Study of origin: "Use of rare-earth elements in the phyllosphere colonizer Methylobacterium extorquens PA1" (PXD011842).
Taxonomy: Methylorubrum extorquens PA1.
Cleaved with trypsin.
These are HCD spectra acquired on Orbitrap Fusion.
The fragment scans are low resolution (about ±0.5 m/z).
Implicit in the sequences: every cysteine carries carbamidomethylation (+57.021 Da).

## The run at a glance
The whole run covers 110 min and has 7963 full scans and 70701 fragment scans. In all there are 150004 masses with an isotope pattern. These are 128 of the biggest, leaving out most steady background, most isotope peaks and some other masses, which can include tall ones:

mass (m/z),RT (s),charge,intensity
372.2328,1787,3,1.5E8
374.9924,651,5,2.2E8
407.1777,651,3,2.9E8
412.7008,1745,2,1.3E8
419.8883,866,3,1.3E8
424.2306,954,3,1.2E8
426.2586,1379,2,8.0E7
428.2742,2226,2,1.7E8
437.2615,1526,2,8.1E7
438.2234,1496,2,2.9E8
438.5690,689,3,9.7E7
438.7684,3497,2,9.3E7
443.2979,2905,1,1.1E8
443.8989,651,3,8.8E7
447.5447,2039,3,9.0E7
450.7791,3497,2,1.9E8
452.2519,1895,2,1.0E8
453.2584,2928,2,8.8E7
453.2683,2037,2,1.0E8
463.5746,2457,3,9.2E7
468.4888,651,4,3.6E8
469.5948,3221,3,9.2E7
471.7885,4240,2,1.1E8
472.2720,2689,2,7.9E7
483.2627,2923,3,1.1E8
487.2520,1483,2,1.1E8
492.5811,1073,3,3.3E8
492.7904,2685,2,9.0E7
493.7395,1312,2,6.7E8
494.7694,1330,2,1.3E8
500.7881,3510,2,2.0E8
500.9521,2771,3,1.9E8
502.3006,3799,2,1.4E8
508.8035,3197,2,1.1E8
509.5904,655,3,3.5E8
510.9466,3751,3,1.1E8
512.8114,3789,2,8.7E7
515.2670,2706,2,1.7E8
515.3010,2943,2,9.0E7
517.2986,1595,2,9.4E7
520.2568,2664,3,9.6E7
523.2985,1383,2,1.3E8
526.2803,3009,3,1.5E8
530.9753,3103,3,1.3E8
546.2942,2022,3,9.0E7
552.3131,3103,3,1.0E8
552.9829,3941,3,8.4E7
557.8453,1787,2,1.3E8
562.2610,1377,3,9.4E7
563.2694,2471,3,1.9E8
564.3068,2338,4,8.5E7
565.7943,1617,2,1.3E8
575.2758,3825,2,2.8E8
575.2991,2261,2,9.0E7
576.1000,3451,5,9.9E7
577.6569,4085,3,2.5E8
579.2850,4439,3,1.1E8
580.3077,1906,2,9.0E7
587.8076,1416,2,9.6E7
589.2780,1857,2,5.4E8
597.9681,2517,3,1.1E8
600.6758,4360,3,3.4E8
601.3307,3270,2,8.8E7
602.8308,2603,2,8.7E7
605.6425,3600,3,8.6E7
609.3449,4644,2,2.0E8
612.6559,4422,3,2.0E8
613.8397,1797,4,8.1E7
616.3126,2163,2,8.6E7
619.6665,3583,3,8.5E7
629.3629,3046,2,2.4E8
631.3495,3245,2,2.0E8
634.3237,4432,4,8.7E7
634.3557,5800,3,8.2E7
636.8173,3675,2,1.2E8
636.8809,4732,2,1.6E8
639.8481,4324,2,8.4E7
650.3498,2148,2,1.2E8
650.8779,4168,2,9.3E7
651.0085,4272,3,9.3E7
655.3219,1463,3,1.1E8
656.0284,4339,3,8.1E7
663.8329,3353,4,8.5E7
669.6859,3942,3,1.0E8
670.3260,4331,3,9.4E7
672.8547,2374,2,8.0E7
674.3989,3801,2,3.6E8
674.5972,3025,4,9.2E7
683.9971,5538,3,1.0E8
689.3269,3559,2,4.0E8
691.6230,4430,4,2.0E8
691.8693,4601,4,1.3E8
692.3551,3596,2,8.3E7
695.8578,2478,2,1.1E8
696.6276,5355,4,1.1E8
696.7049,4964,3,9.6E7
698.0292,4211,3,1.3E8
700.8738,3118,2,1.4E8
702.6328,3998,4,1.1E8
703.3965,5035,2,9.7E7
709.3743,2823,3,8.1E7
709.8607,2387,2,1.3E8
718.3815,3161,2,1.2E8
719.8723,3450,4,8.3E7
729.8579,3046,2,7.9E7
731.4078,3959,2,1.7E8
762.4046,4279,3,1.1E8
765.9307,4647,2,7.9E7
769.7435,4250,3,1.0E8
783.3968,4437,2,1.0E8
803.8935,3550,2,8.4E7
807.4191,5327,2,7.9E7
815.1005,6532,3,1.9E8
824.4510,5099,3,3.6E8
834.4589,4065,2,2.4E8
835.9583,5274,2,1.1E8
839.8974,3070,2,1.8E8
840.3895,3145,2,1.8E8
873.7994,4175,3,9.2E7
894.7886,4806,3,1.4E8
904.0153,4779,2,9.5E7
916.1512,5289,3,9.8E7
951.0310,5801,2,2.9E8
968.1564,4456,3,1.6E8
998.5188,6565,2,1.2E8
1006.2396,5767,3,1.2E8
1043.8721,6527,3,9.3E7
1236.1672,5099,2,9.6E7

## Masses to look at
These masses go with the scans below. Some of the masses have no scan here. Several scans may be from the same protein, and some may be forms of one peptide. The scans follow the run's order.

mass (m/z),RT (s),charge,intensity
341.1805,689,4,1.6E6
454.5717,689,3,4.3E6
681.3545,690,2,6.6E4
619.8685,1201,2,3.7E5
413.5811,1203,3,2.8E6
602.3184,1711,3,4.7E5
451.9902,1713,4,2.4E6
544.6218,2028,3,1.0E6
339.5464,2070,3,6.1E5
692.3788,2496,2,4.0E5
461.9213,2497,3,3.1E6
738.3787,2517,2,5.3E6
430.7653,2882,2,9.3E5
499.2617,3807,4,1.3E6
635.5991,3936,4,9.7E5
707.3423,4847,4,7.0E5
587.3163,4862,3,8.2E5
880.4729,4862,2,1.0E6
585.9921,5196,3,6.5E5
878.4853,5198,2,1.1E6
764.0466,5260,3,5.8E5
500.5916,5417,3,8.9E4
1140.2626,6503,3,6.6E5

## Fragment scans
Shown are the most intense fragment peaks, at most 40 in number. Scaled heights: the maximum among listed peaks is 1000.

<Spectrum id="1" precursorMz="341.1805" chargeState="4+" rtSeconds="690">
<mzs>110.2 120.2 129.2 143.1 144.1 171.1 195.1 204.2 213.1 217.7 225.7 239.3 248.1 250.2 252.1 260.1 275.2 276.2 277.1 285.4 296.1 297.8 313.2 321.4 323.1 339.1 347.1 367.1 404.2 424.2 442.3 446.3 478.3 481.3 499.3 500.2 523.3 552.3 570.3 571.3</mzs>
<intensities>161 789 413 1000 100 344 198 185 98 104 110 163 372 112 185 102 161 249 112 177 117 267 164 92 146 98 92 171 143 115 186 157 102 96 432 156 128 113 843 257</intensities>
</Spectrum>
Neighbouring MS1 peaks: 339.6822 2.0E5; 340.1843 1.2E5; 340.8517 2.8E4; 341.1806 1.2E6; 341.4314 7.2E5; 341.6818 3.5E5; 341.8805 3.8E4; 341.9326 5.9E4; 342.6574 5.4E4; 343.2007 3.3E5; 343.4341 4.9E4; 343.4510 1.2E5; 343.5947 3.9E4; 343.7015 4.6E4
Candidates:
#1 FKSCVAVAGTHGK (very strong, 99%)
From: UDP-N-acetylmuramate--L-alanine ligase (murC, A9VWV4, Methylorubrum extorquens)
Labelled peaks: y2 (204.2) | y3++ (171.1) | y4 (442.3) | y5 (499.3) | y5++ (250.2) | y6 (570.3) | b2 (276.2) | b4 (523.3) | b6++ (347.1) | y1-H2O (129.2) | y5-H2O (481.3) | a2 (248.1) | imm H (110.2) | imm F (120.2) | y6 isotope (571.3)

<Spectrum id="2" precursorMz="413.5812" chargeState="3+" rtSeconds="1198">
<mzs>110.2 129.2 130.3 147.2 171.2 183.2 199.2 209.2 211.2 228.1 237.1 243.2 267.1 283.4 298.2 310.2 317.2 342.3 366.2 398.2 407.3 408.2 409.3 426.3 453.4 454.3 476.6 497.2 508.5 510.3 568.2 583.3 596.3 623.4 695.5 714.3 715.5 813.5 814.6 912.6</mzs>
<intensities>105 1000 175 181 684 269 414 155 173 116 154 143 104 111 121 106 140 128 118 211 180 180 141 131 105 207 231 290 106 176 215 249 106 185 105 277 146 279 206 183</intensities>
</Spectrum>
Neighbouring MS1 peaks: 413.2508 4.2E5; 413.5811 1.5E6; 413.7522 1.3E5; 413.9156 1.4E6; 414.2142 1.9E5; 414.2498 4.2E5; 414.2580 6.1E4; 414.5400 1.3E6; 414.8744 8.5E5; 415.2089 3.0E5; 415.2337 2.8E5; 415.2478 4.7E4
Candidates:
#1 KVVVVMEHVAK (very strong, 99%)
From: CoA transferase subunit B (KEC54_16290, A0AAX3WD46, Methylorubrum extorquens)
Labelled peaks: y1 (147.2) | y3 (317.2) | y4 (454.3) | y5 (583.3) | y6 (714.3) | y7 (813.5) | y7++ (407.3) | y8 (912.6) | b2 (228.1) | b4 (426.3) | y1-H2O (129.2) | y5-H2O++ (283.4) | b2-NH3 (211.2) | b3-NH3 (310.2) | y6 isotope (715.5)

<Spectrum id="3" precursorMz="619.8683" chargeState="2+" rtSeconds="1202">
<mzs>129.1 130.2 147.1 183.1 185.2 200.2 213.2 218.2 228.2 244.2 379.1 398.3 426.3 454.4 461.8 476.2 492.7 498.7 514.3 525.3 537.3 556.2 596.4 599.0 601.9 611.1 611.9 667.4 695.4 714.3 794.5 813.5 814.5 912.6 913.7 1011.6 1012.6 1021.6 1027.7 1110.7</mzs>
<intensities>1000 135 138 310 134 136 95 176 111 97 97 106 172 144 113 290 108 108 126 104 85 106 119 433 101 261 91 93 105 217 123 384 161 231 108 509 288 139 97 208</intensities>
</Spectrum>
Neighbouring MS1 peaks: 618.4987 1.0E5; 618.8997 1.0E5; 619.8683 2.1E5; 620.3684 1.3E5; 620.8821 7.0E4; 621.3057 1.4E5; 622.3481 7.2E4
The same neutral mass as scan 2, at another charge and at about the same time. The peaks in common include that scan's b2, b4, y1, y4, y6, y7 and y8.
Candidates:
#1 KVVVVMEHVAK (very strong, 99%)
From: CoA transferase subunit B (KEC54_16290, A0AAX3WD46, Methylorubrum extorquens)
Labelled peaks: y1 (147.1) | y2 (218.2) | y4 (454.4) | y6 (714.3) | y7 (813.5) | y8 (912.6) | y9 (1011.6) | y10 (1110.7) | b2 (228.2) | b4 (426.3) | b5 (525.3) | b8++ (461.8) | b9 (1021.6) | y1-H2O (129.1) | a2 or y2-H2O (200.2) | a4 or y7-H2O++ (398.3) | precursor-H2O++ (611.1) | y7 isotope (814.5) | y8 isotope (913.7) | y9 isotope (1012.6)

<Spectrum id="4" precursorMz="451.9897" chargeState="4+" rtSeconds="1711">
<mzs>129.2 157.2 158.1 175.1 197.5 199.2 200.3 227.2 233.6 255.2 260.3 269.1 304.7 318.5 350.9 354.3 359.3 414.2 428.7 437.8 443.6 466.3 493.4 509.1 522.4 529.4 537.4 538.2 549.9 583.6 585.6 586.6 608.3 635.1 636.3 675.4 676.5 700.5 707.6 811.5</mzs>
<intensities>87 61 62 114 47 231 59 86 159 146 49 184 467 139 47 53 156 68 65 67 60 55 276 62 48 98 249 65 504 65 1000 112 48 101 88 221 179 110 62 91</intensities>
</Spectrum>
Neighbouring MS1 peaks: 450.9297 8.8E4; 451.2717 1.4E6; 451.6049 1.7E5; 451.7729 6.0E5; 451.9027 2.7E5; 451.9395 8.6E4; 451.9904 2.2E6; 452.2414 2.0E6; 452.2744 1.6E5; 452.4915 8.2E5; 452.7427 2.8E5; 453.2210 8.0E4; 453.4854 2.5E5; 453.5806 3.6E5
Candidates:
#1 GHRDAVALERPEDLAR (very strong, 99%)
From: UDP-N-acetylmuramate--L-alanine ligase (murC, A9VWV4, Methylorubrum extorquens)
Labelled peaks: y1 (175.1) | y3 (359.3) | y6 (700.5) | y6++ (350.9) | y7++ (428.7) | y8++ (493.4) | y9++ (549.9) | y10++ (585.6) | y11++ (635.1) | b4 (466.3) | b4++ (233.6) | b5 (537.4) | b5++ (269.1) | b7++ (354.3) | y1-H2O (157.2) | y1-NH3 (158.1) | a6 (608.3) | b5 isotope (538.2)

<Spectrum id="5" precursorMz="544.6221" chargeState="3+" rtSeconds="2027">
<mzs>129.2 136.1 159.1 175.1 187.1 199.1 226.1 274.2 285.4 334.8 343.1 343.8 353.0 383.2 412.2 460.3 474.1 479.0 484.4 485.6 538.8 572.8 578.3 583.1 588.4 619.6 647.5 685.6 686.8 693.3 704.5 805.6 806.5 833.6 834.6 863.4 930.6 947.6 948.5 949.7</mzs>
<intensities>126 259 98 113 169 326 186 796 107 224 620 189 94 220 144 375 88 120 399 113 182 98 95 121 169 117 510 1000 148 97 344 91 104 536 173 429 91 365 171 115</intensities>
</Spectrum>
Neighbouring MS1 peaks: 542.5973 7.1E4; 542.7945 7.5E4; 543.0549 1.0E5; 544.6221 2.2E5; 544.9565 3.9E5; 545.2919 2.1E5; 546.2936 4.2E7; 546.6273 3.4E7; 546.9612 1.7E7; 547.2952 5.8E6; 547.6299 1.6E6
Candidates:
#1 RIITYGENPQADVR (very strong, 99%)
From: UDP-N-acetylmuramate--L-alanine ligase (murC, A9VWV4, Methylorubrum extorquens)
Labelled peaks: y1 (175.1) | y2 (274.2) | y4 (460.3) | y5 (588.4) | y6 (685.6) | b3 (383.2) | b4 (484.4) | b5 (647.5) | b6 (704.5) | b6++ (353.0) | b7 (833.6) | b8 (947.6) | b8-NH3 (930.6) | a1 (129.2) | precursor-H2O+++ (538.8) | imm Y (136.1) | b7 isotope (834.6) | b8 isotope (948.5)

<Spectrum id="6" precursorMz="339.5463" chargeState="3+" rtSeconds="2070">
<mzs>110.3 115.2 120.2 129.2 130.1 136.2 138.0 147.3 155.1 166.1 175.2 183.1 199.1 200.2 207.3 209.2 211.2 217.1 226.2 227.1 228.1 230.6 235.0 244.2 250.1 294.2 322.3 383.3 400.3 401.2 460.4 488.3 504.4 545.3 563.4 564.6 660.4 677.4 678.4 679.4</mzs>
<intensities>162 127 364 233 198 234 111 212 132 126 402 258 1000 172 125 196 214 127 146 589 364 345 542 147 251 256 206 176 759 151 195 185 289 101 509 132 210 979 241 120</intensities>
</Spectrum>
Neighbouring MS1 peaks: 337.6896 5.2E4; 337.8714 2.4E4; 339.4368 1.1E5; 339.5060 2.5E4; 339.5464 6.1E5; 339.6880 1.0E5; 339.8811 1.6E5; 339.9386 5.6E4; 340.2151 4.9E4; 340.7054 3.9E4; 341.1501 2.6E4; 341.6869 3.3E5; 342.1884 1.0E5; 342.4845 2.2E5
Candidates:
#1 LLINYPKR (very strong, 98%)
From: Protein translocase subunit SecY (secY, A0A1S1P9L0, Methylorubrum extorquens)
Labelled peaks: y1 (175.2) | y3 (400.3) | y4 (563.4) | y5 (677.4) | y3-NH3 (383.3) | y5-NH3 (660.4) | b2-H2O (209.2) | b3-H2O (322.3) | a2 (199.1) | imm Y (136.2) | y3 isotope (401.2) | y5 isotope (678.4)

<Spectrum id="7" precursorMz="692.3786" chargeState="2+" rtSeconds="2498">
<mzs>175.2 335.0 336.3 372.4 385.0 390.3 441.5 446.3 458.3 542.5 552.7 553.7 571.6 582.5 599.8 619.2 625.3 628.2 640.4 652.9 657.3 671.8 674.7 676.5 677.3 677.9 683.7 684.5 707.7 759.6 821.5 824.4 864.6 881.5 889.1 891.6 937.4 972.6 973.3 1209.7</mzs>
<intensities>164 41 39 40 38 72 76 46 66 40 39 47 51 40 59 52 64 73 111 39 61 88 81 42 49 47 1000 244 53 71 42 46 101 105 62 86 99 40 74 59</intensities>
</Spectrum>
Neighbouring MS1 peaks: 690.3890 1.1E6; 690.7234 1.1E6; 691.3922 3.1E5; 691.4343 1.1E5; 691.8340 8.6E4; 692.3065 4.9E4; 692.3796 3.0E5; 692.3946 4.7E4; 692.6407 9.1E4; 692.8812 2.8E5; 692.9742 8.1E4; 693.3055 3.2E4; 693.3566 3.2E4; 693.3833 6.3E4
Candidates:
#1 QGGFIPGIRPGER (very strong, 99%)
From: Protein translocase subunit SecY (secY, A0A1S1P9L0, Methylorubrum extorquens)
Labelled peaks: y1 (175.2) | y4 (458.3) | y8 (881.5) | y8++ (441.5) | y10++ (571.6) | y11++ (599.8) | b4 (390.3) | b7 (657.3) | b12 (1209.7) | y8-NH3 (864.6) | b6-H2O (582.5) | b7-NH3 (640.4) | precursor-H2O++ (683.7)

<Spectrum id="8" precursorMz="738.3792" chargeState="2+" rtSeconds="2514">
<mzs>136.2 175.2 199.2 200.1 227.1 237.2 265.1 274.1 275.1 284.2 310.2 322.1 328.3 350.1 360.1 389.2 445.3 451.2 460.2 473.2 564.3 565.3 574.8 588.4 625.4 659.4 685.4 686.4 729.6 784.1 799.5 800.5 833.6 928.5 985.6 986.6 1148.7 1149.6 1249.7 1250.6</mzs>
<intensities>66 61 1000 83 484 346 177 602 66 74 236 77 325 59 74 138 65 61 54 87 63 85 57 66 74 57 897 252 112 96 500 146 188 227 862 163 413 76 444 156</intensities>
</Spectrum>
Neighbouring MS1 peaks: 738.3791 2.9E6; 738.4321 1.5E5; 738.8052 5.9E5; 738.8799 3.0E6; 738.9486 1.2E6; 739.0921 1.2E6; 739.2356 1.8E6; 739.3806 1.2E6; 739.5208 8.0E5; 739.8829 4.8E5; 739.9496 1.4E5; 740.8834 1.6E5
Against scan 5, the neutral mass is about 156.10 Da lighter. The peaks in common include scan 5's y1, y2, y4, y5 and y6. Shifted by that mass: scan 5's b3 to 227.1 (b2 here), b4 to 328.3 (b3 here).
Candidates:
#1 IITYGENPQADVR (very strong, 99%)
From: UDP-N-acetylmuramate--L-alanine ligase (murC, A9VWV4, Methylorubrum extorquens)
Labelled peaks: y1 (175.2) | y2 (274.1) | y3 (389.2) | y4 (460.2) | y5 (588.4) | y6 (685.4) | y7 (799.5) | y8 (928.5) | y9 (985.6) | y10 (1148.7) | y10++ (574.8) | y11 (1249.7) | y11++ (625.4) | b2 (227.1) | b3 (328.3) | b3-H2O (310.2) | b4-H2O (473.2) | b6-H2O (659.4) | a2 (199.2) | precursor-H2O++ (729.6) | imm Y (136.2) | y6 isotope (686.4) | y7 isotope (800.5) | y9 isotope (986.6) | y10 isotope (1149.6) | y11 isotope (1250.6)

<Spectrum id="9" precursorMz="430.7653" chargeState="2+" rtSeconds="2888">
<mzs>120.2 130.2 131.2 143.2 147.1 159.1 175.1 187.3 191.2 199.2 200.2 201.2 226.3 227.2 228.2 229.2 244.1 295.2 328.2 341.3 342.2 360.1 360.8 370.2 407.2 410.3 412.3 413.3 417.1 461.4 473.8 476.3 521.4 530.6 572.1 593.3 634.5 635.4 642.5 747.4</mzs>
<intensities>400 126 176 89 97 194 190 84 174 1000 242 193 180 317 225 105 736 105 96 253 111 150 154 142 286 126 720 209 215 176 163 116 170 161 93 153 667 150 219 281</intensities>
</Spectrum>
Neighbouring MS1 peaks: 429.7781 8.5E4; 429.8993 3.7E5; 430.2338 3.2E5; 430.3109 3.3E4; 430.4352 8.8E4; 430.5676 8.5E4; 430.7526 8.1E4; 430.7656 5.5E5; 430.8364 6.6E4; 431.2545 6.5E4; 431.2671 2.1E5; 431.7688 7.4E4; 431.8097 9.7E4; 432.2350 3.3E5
Compared with scan 6, the neutral mass is about 156.10 Da lighter. Moved by the same mass: that scan's y3 to 244.1 (y2 here), y4 to 407.2 (y3 here), y5 to 521.4 (y4 here).
Candidates:
#1 LLINYPK (very strong, 99%)
From: Protein translocase subunit SecY (secY, A0A1S1P9L0, Methylorubrum extorquens)
Labelled peaks: y1 (147.1) | y2 (244.1) | y3 (407.2) | y4 (521.4) | y5 (634.5) | y6 (747.4) | b2 (227.2) | a2 (199.2) | y5 isotope (635.4)

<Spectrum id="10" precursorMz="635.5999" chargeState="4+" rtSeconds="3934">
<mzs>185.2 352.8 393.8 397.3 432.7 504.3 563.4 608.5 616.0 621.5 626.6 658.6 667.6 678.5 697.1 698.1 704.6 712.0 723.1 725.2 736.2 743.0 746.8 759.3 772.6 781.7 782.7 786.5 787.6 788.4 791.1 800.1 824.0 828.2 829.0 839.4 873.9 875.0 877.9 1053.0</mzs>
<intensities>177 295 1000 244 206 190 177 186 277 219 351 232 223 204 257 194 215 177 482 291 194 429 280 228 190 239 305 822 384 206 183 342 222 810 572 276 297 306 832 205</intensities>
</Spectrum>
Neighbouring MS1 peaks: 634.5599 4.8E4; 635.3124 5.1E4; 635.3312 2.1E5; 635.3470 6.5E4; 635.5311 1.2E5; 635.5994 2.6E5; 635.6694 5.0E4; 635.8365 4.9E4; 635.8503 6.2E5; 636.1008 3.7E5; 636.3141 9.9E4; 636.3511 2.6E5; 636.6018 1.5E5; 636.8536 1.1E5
Candidates:
#1 HNALNATAALAVAHELGVPSDAIRK (strong, 90%)
From: UDP-N-acetylmuramate--L-alanine ligase (murC, A9VWV4, Methylorubrum extorquens)
Labelled peaks: y7 (786.5) | y7++ (393.8) | y13++ (697.1) | y15++ (781.7) | y17++ (873.9) | y21++ (1053.0) | b6 (621.5) | b8++ (397.3) | b9++ (432.7) | b14++ (678.5) | b15++ (743.0) | b17++ (828.2) | b18++ (877.9) | y14++ or b23+++ (746.8) | y7 isotope (787.6)

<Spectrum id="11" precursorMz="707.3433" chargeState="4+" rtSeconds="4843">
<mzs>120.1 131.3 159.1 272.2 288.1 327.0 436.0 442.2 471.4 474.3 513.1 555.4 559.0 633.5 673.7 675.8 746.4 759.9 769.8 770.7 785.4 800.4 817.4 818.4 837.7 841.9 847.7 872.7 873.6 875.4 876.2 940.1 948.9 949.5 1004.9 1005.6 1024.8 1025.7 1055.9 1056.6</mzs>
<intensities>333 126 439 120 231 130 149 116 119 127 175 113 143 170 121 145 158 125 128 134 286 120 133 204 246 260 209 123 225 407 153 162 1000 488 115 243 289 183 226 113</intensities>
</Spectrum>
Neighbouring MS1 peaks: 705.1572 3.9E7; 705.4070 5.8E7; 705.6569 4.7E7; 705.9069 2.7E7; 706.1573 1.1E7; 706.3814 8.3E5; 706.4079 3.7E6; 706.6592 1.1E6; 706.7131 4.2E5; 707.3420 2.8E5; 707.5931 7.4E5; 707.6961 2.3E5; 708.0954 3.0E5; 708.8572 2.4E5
Candidates:
#1 TGEWN[Deamidated]GATIFDDYGHHPVEIQAVLR (strong, 85%)
#2 TGEWNGATIFDDYGHHPVEIQAVLR[Deamidated] (very weak, 5%)
From: UDP-N-acetylmuramate--L-alanine ligase (murC, A9VWV4, Methylorubrum extorquens)
Labelled peaks (first sequence): y9 (1024.8) | y9++ (513.1) | y13++ (759.9) | y14++ (817.4) | y15++ (875.4) | y16++ (948.9) | y17++ (1004.9) | y21+++ (785.4) | b4 (474.3) | b8 (818.4) | b8-H2O (800.4) | b3 or y2 (288.1) | imm F (120.1) | y9 isotope (1025.7)

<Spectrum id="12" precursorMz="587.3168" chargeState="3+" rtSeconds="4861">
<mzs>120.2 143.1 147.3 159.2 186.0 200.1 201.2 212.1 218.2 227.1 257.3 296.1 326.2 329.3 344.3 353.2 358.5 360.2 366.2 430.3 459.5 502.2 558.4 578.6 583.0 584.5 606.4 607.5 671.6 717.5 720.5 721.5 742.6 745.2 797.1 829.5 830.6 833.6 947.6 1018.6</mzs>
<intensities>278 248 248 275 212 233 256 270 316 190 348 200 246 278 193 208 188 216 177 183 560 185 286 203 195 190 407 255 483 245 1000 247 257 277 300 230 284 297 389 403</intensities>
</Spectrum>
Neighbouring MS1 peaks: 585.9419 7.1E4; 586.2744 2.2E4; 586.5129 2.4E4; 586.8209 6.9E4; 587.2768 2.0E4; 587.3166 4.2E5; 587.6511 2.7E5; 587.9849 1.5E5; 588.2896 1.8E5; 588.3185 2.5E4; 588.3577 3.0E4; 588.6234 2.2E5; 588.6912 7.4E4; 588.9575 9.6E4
Candidates:
#1 ASAAEQLAANLNFGAIAK (very strong, 99%)
From: Protein translocase subunit SecY (secY, A0A1S1P9L0, Methylorubrum extorquens)
Labelled peaks: y1 (147.3) | y2 (218.2) | y5 (459.5) | y6 (606.4) | y7 (720.5) | y8 (833.6) | y9 (947.6) | y10 (1018.6) | b2 (159.2) | b5 (430.3) | b6 (558.4) | b7 (671.6) | b8 (742.6) | y2-NH3 (201.2) | b3-H2O (212.1) | imm F (120.2) | y7 isotope (721.5)

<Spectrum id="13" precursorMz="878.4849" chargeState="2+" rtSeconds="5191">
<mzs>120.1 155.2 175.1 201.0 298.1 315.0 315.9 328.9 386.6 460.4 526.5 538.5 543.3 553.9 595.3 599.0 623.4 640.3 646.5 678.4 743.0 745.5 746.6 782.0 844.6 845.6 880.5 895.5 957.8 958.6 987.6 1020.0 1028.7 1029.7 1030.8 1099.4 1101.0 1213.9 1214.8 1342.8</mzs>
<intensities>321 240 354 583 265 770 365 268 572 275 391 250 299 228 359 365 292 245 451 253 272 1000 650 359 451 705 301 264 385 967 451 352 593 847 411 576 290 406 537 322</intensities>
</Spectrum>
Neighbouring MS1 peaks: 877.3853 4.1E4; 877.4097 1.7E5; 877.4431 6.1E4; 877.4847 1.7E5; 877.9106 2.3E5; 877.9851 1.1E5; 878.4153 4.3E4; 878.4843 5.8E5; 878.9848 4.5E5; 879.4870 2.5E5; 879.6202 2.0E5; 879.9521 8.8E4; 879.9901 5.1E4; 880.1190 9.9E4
Candidates:
#1 AENVENAALVVVSTAIR (very strong, 99%)
From: UDP-N-acetylmuramate--L-alanine ligase (murC, A9VWV4, Methylorubrum extorquens)
Labelled peaks: y1 (175.1) | y4 (460.4) | y6 (646.5) | y7 (745.5) | y8 (844.6) | y9 (957.8) | y10 (1028.7) | y12 (1213.9) | y13 (1342.8) | b2 (201.0) | b3 (315.0) | b5 (543.3) | b3-NH3 (298.1) | b6-NH3 (640.3) | b9-NH3 (895.5)

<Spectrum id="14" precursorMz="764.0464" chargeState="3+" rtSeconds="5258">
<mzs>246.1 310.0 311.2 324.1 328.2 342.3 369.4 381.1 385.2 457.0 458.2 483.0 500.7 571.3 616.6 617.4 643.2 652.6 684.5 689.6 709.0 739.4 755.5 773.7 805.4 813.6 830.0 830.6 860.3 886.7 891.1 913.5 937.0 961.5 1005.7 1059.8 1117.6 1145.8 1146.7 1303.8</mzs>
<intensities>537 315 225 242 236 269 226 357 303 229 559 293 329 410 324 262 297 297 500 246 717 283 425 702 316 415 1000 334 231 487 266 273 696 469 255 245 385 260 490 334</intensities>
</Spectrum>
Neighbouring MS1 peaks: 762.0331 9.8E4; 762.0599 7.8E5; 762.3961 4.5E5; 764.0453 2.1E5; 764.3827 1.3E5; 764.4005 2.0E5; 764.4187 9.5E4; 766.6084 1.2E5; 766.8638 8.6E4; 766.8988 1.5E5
Candidates:
#1 GDGGMTLVELAEGVTEDEIRAK (strong, 90%)
From: CoA transferase subunit B (KEC54_16290, A0AAX3WD46, Methylorubrum extorquens)
Labelled peaks: y5 (616.6) | y8 (961.5) | y10 (1117.6) | y15++ (830.0) | y16++ (886.7) | y17++ (937.0) | y20++ (1059.8) | b9 or y7 (860.3)

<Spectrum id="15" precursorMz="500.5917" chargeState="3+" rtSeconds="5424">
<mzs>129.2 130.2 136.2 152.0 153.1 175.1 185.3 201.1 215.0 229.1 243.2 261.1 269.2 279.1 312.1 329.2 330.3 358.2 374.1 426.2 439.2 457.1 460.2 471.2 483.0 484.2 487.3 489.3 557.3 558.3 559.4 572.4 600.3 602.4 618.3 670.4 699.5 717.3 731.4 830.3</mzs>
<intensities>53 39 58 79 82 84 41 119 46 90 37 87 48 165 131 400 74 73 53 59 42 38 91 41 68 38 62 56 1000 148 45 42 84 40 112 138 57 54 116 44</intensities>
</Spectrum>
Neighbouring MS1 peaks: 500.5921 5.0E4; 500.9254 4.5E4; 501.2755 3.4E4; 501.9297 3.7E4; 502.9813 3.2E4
Candidates:
#1 MEIEDLVLPMPGR (very strong, 99%)
From: UDP-N-acetylmuramate--L-alanine ligase (murC, A9VWV4, Methylorubrum extorquens)
Labelled peaks: y1 (175.1) | y3 (329.2) | y4 (460.2) | y5 (557.3) | y5++ (279.1) | y6 (670.4) | b2 (261.1) | b3 (374.1) | b5 (618.3) | b6 (731.4) | b7 (830.3) | y3-NH3 (312.1) | b2-H2O (243.2) | b5-H2O (600.3) | y5 isotope (558.3)

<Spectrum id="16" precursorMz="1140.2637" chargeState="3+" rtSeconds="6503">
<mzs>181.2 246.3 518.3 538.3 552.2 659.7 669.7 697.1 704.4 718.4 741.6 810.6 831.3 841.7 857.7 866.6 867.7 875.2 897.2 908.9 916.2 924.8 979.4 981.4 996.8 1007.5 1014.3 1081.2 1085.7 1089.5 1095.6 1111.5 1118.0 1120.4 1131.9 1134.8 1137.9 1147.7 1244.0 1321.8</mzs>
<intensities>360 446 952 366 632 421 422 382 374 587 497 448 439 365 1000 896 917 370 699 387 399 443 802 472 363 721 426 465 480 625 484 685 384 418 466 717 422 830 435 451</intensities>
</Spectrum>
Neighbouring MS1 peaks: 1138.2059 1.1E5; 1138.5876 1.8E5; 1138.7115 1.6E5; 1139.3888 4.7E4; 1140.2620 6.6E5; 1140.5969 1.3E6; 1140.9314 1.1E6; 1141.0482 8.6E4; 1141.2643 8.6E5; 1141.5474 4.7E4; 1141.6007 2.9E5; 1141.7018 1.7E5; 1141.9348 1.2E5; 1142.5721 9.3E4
Candidates: unidentified

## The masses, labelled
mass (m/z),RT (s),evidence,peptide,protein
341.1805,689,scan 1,FKSCVAVAGTHGK,murC
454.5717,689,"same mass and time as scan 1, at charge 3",FKSCVAVAGTHGK,murC
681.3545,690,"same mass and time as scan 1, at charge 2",FKSCVAVAGTHGK,murC
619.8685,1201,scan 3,KVVVVMEHVAK,CoA transferase subunit B (A0AAX3WD46)
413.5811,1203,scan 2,KVVVVMEHVAK,CoA transferase subunit B (A0AAX3WD46)
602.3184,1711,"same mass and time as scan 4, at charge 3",GHRDAVALERPEDLAR,murC
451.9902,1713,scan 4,GHRDAVALERPEDLAR,murC
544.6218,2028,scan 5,RIITYGENPQADVR,murC
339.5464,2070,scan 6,LLINYPKR,secY
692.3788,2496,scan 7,QGGFIPGIRPGER,secY
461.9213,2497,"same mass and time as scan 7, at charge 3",QGGFIPGIRPGER,secY
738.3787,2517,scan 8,IITYGENPQADVR,murC
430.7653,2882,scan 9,LLINYPK,secY
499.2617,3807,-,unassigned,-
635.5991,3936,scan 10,HNALNATAALAVAHELGVPSDAIRK,murC
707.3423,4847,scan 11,TGEWN[Deamidated]GATIFDDYGHHPVEIQAVLR (site uncertain),murC
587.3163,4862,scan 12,ASAAEQLAANLNFGAIAK,secY
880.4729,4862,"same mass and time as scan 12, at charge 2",ASAAEQLAANLNFGAIAK,secY
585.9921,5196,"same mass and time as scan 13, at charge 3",AENVENAALVVVSTAIR,murC
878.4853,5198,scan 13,AENVENAALVVVSTAIR,murC
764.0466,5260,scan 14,GDGGMTLVELAEGVTEDEIRAK,CoA transferase subunit B (A0AAX3WD46)
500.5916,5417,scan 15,MEIEDLVLPMPGR,murC
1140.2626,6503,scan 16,unassigned,-

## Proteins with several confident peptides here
- Scans 1, 4, 5, 8, 10, 11, 13 and 15: 8 peptides of UDP-N-acetylmuramate--L-alanine ligase (murC, A9VWV4, Methylorubrum extorquens). These scans cover residues 61-77, 106-118, 234-247, 273-310, 325-349 and 417-432 of its 468 residues.
- Scans 2, 3 and 14: 2 peptides of CoA transferase subunit B (KEC54_16290, A0AAX3WD46, Methylorubrum extorquens). These scans cover residues 138-148 and 188-209 of its 219 residues.
- Scans 6, 7, 9 and 12: 4 peptides of Protein translocase subunit SecY (secY, A0A1S1P9L0, Methylorubrum extorquens). These scans cover residues 2-19, 244-251 and 349-361 of its 447 residues.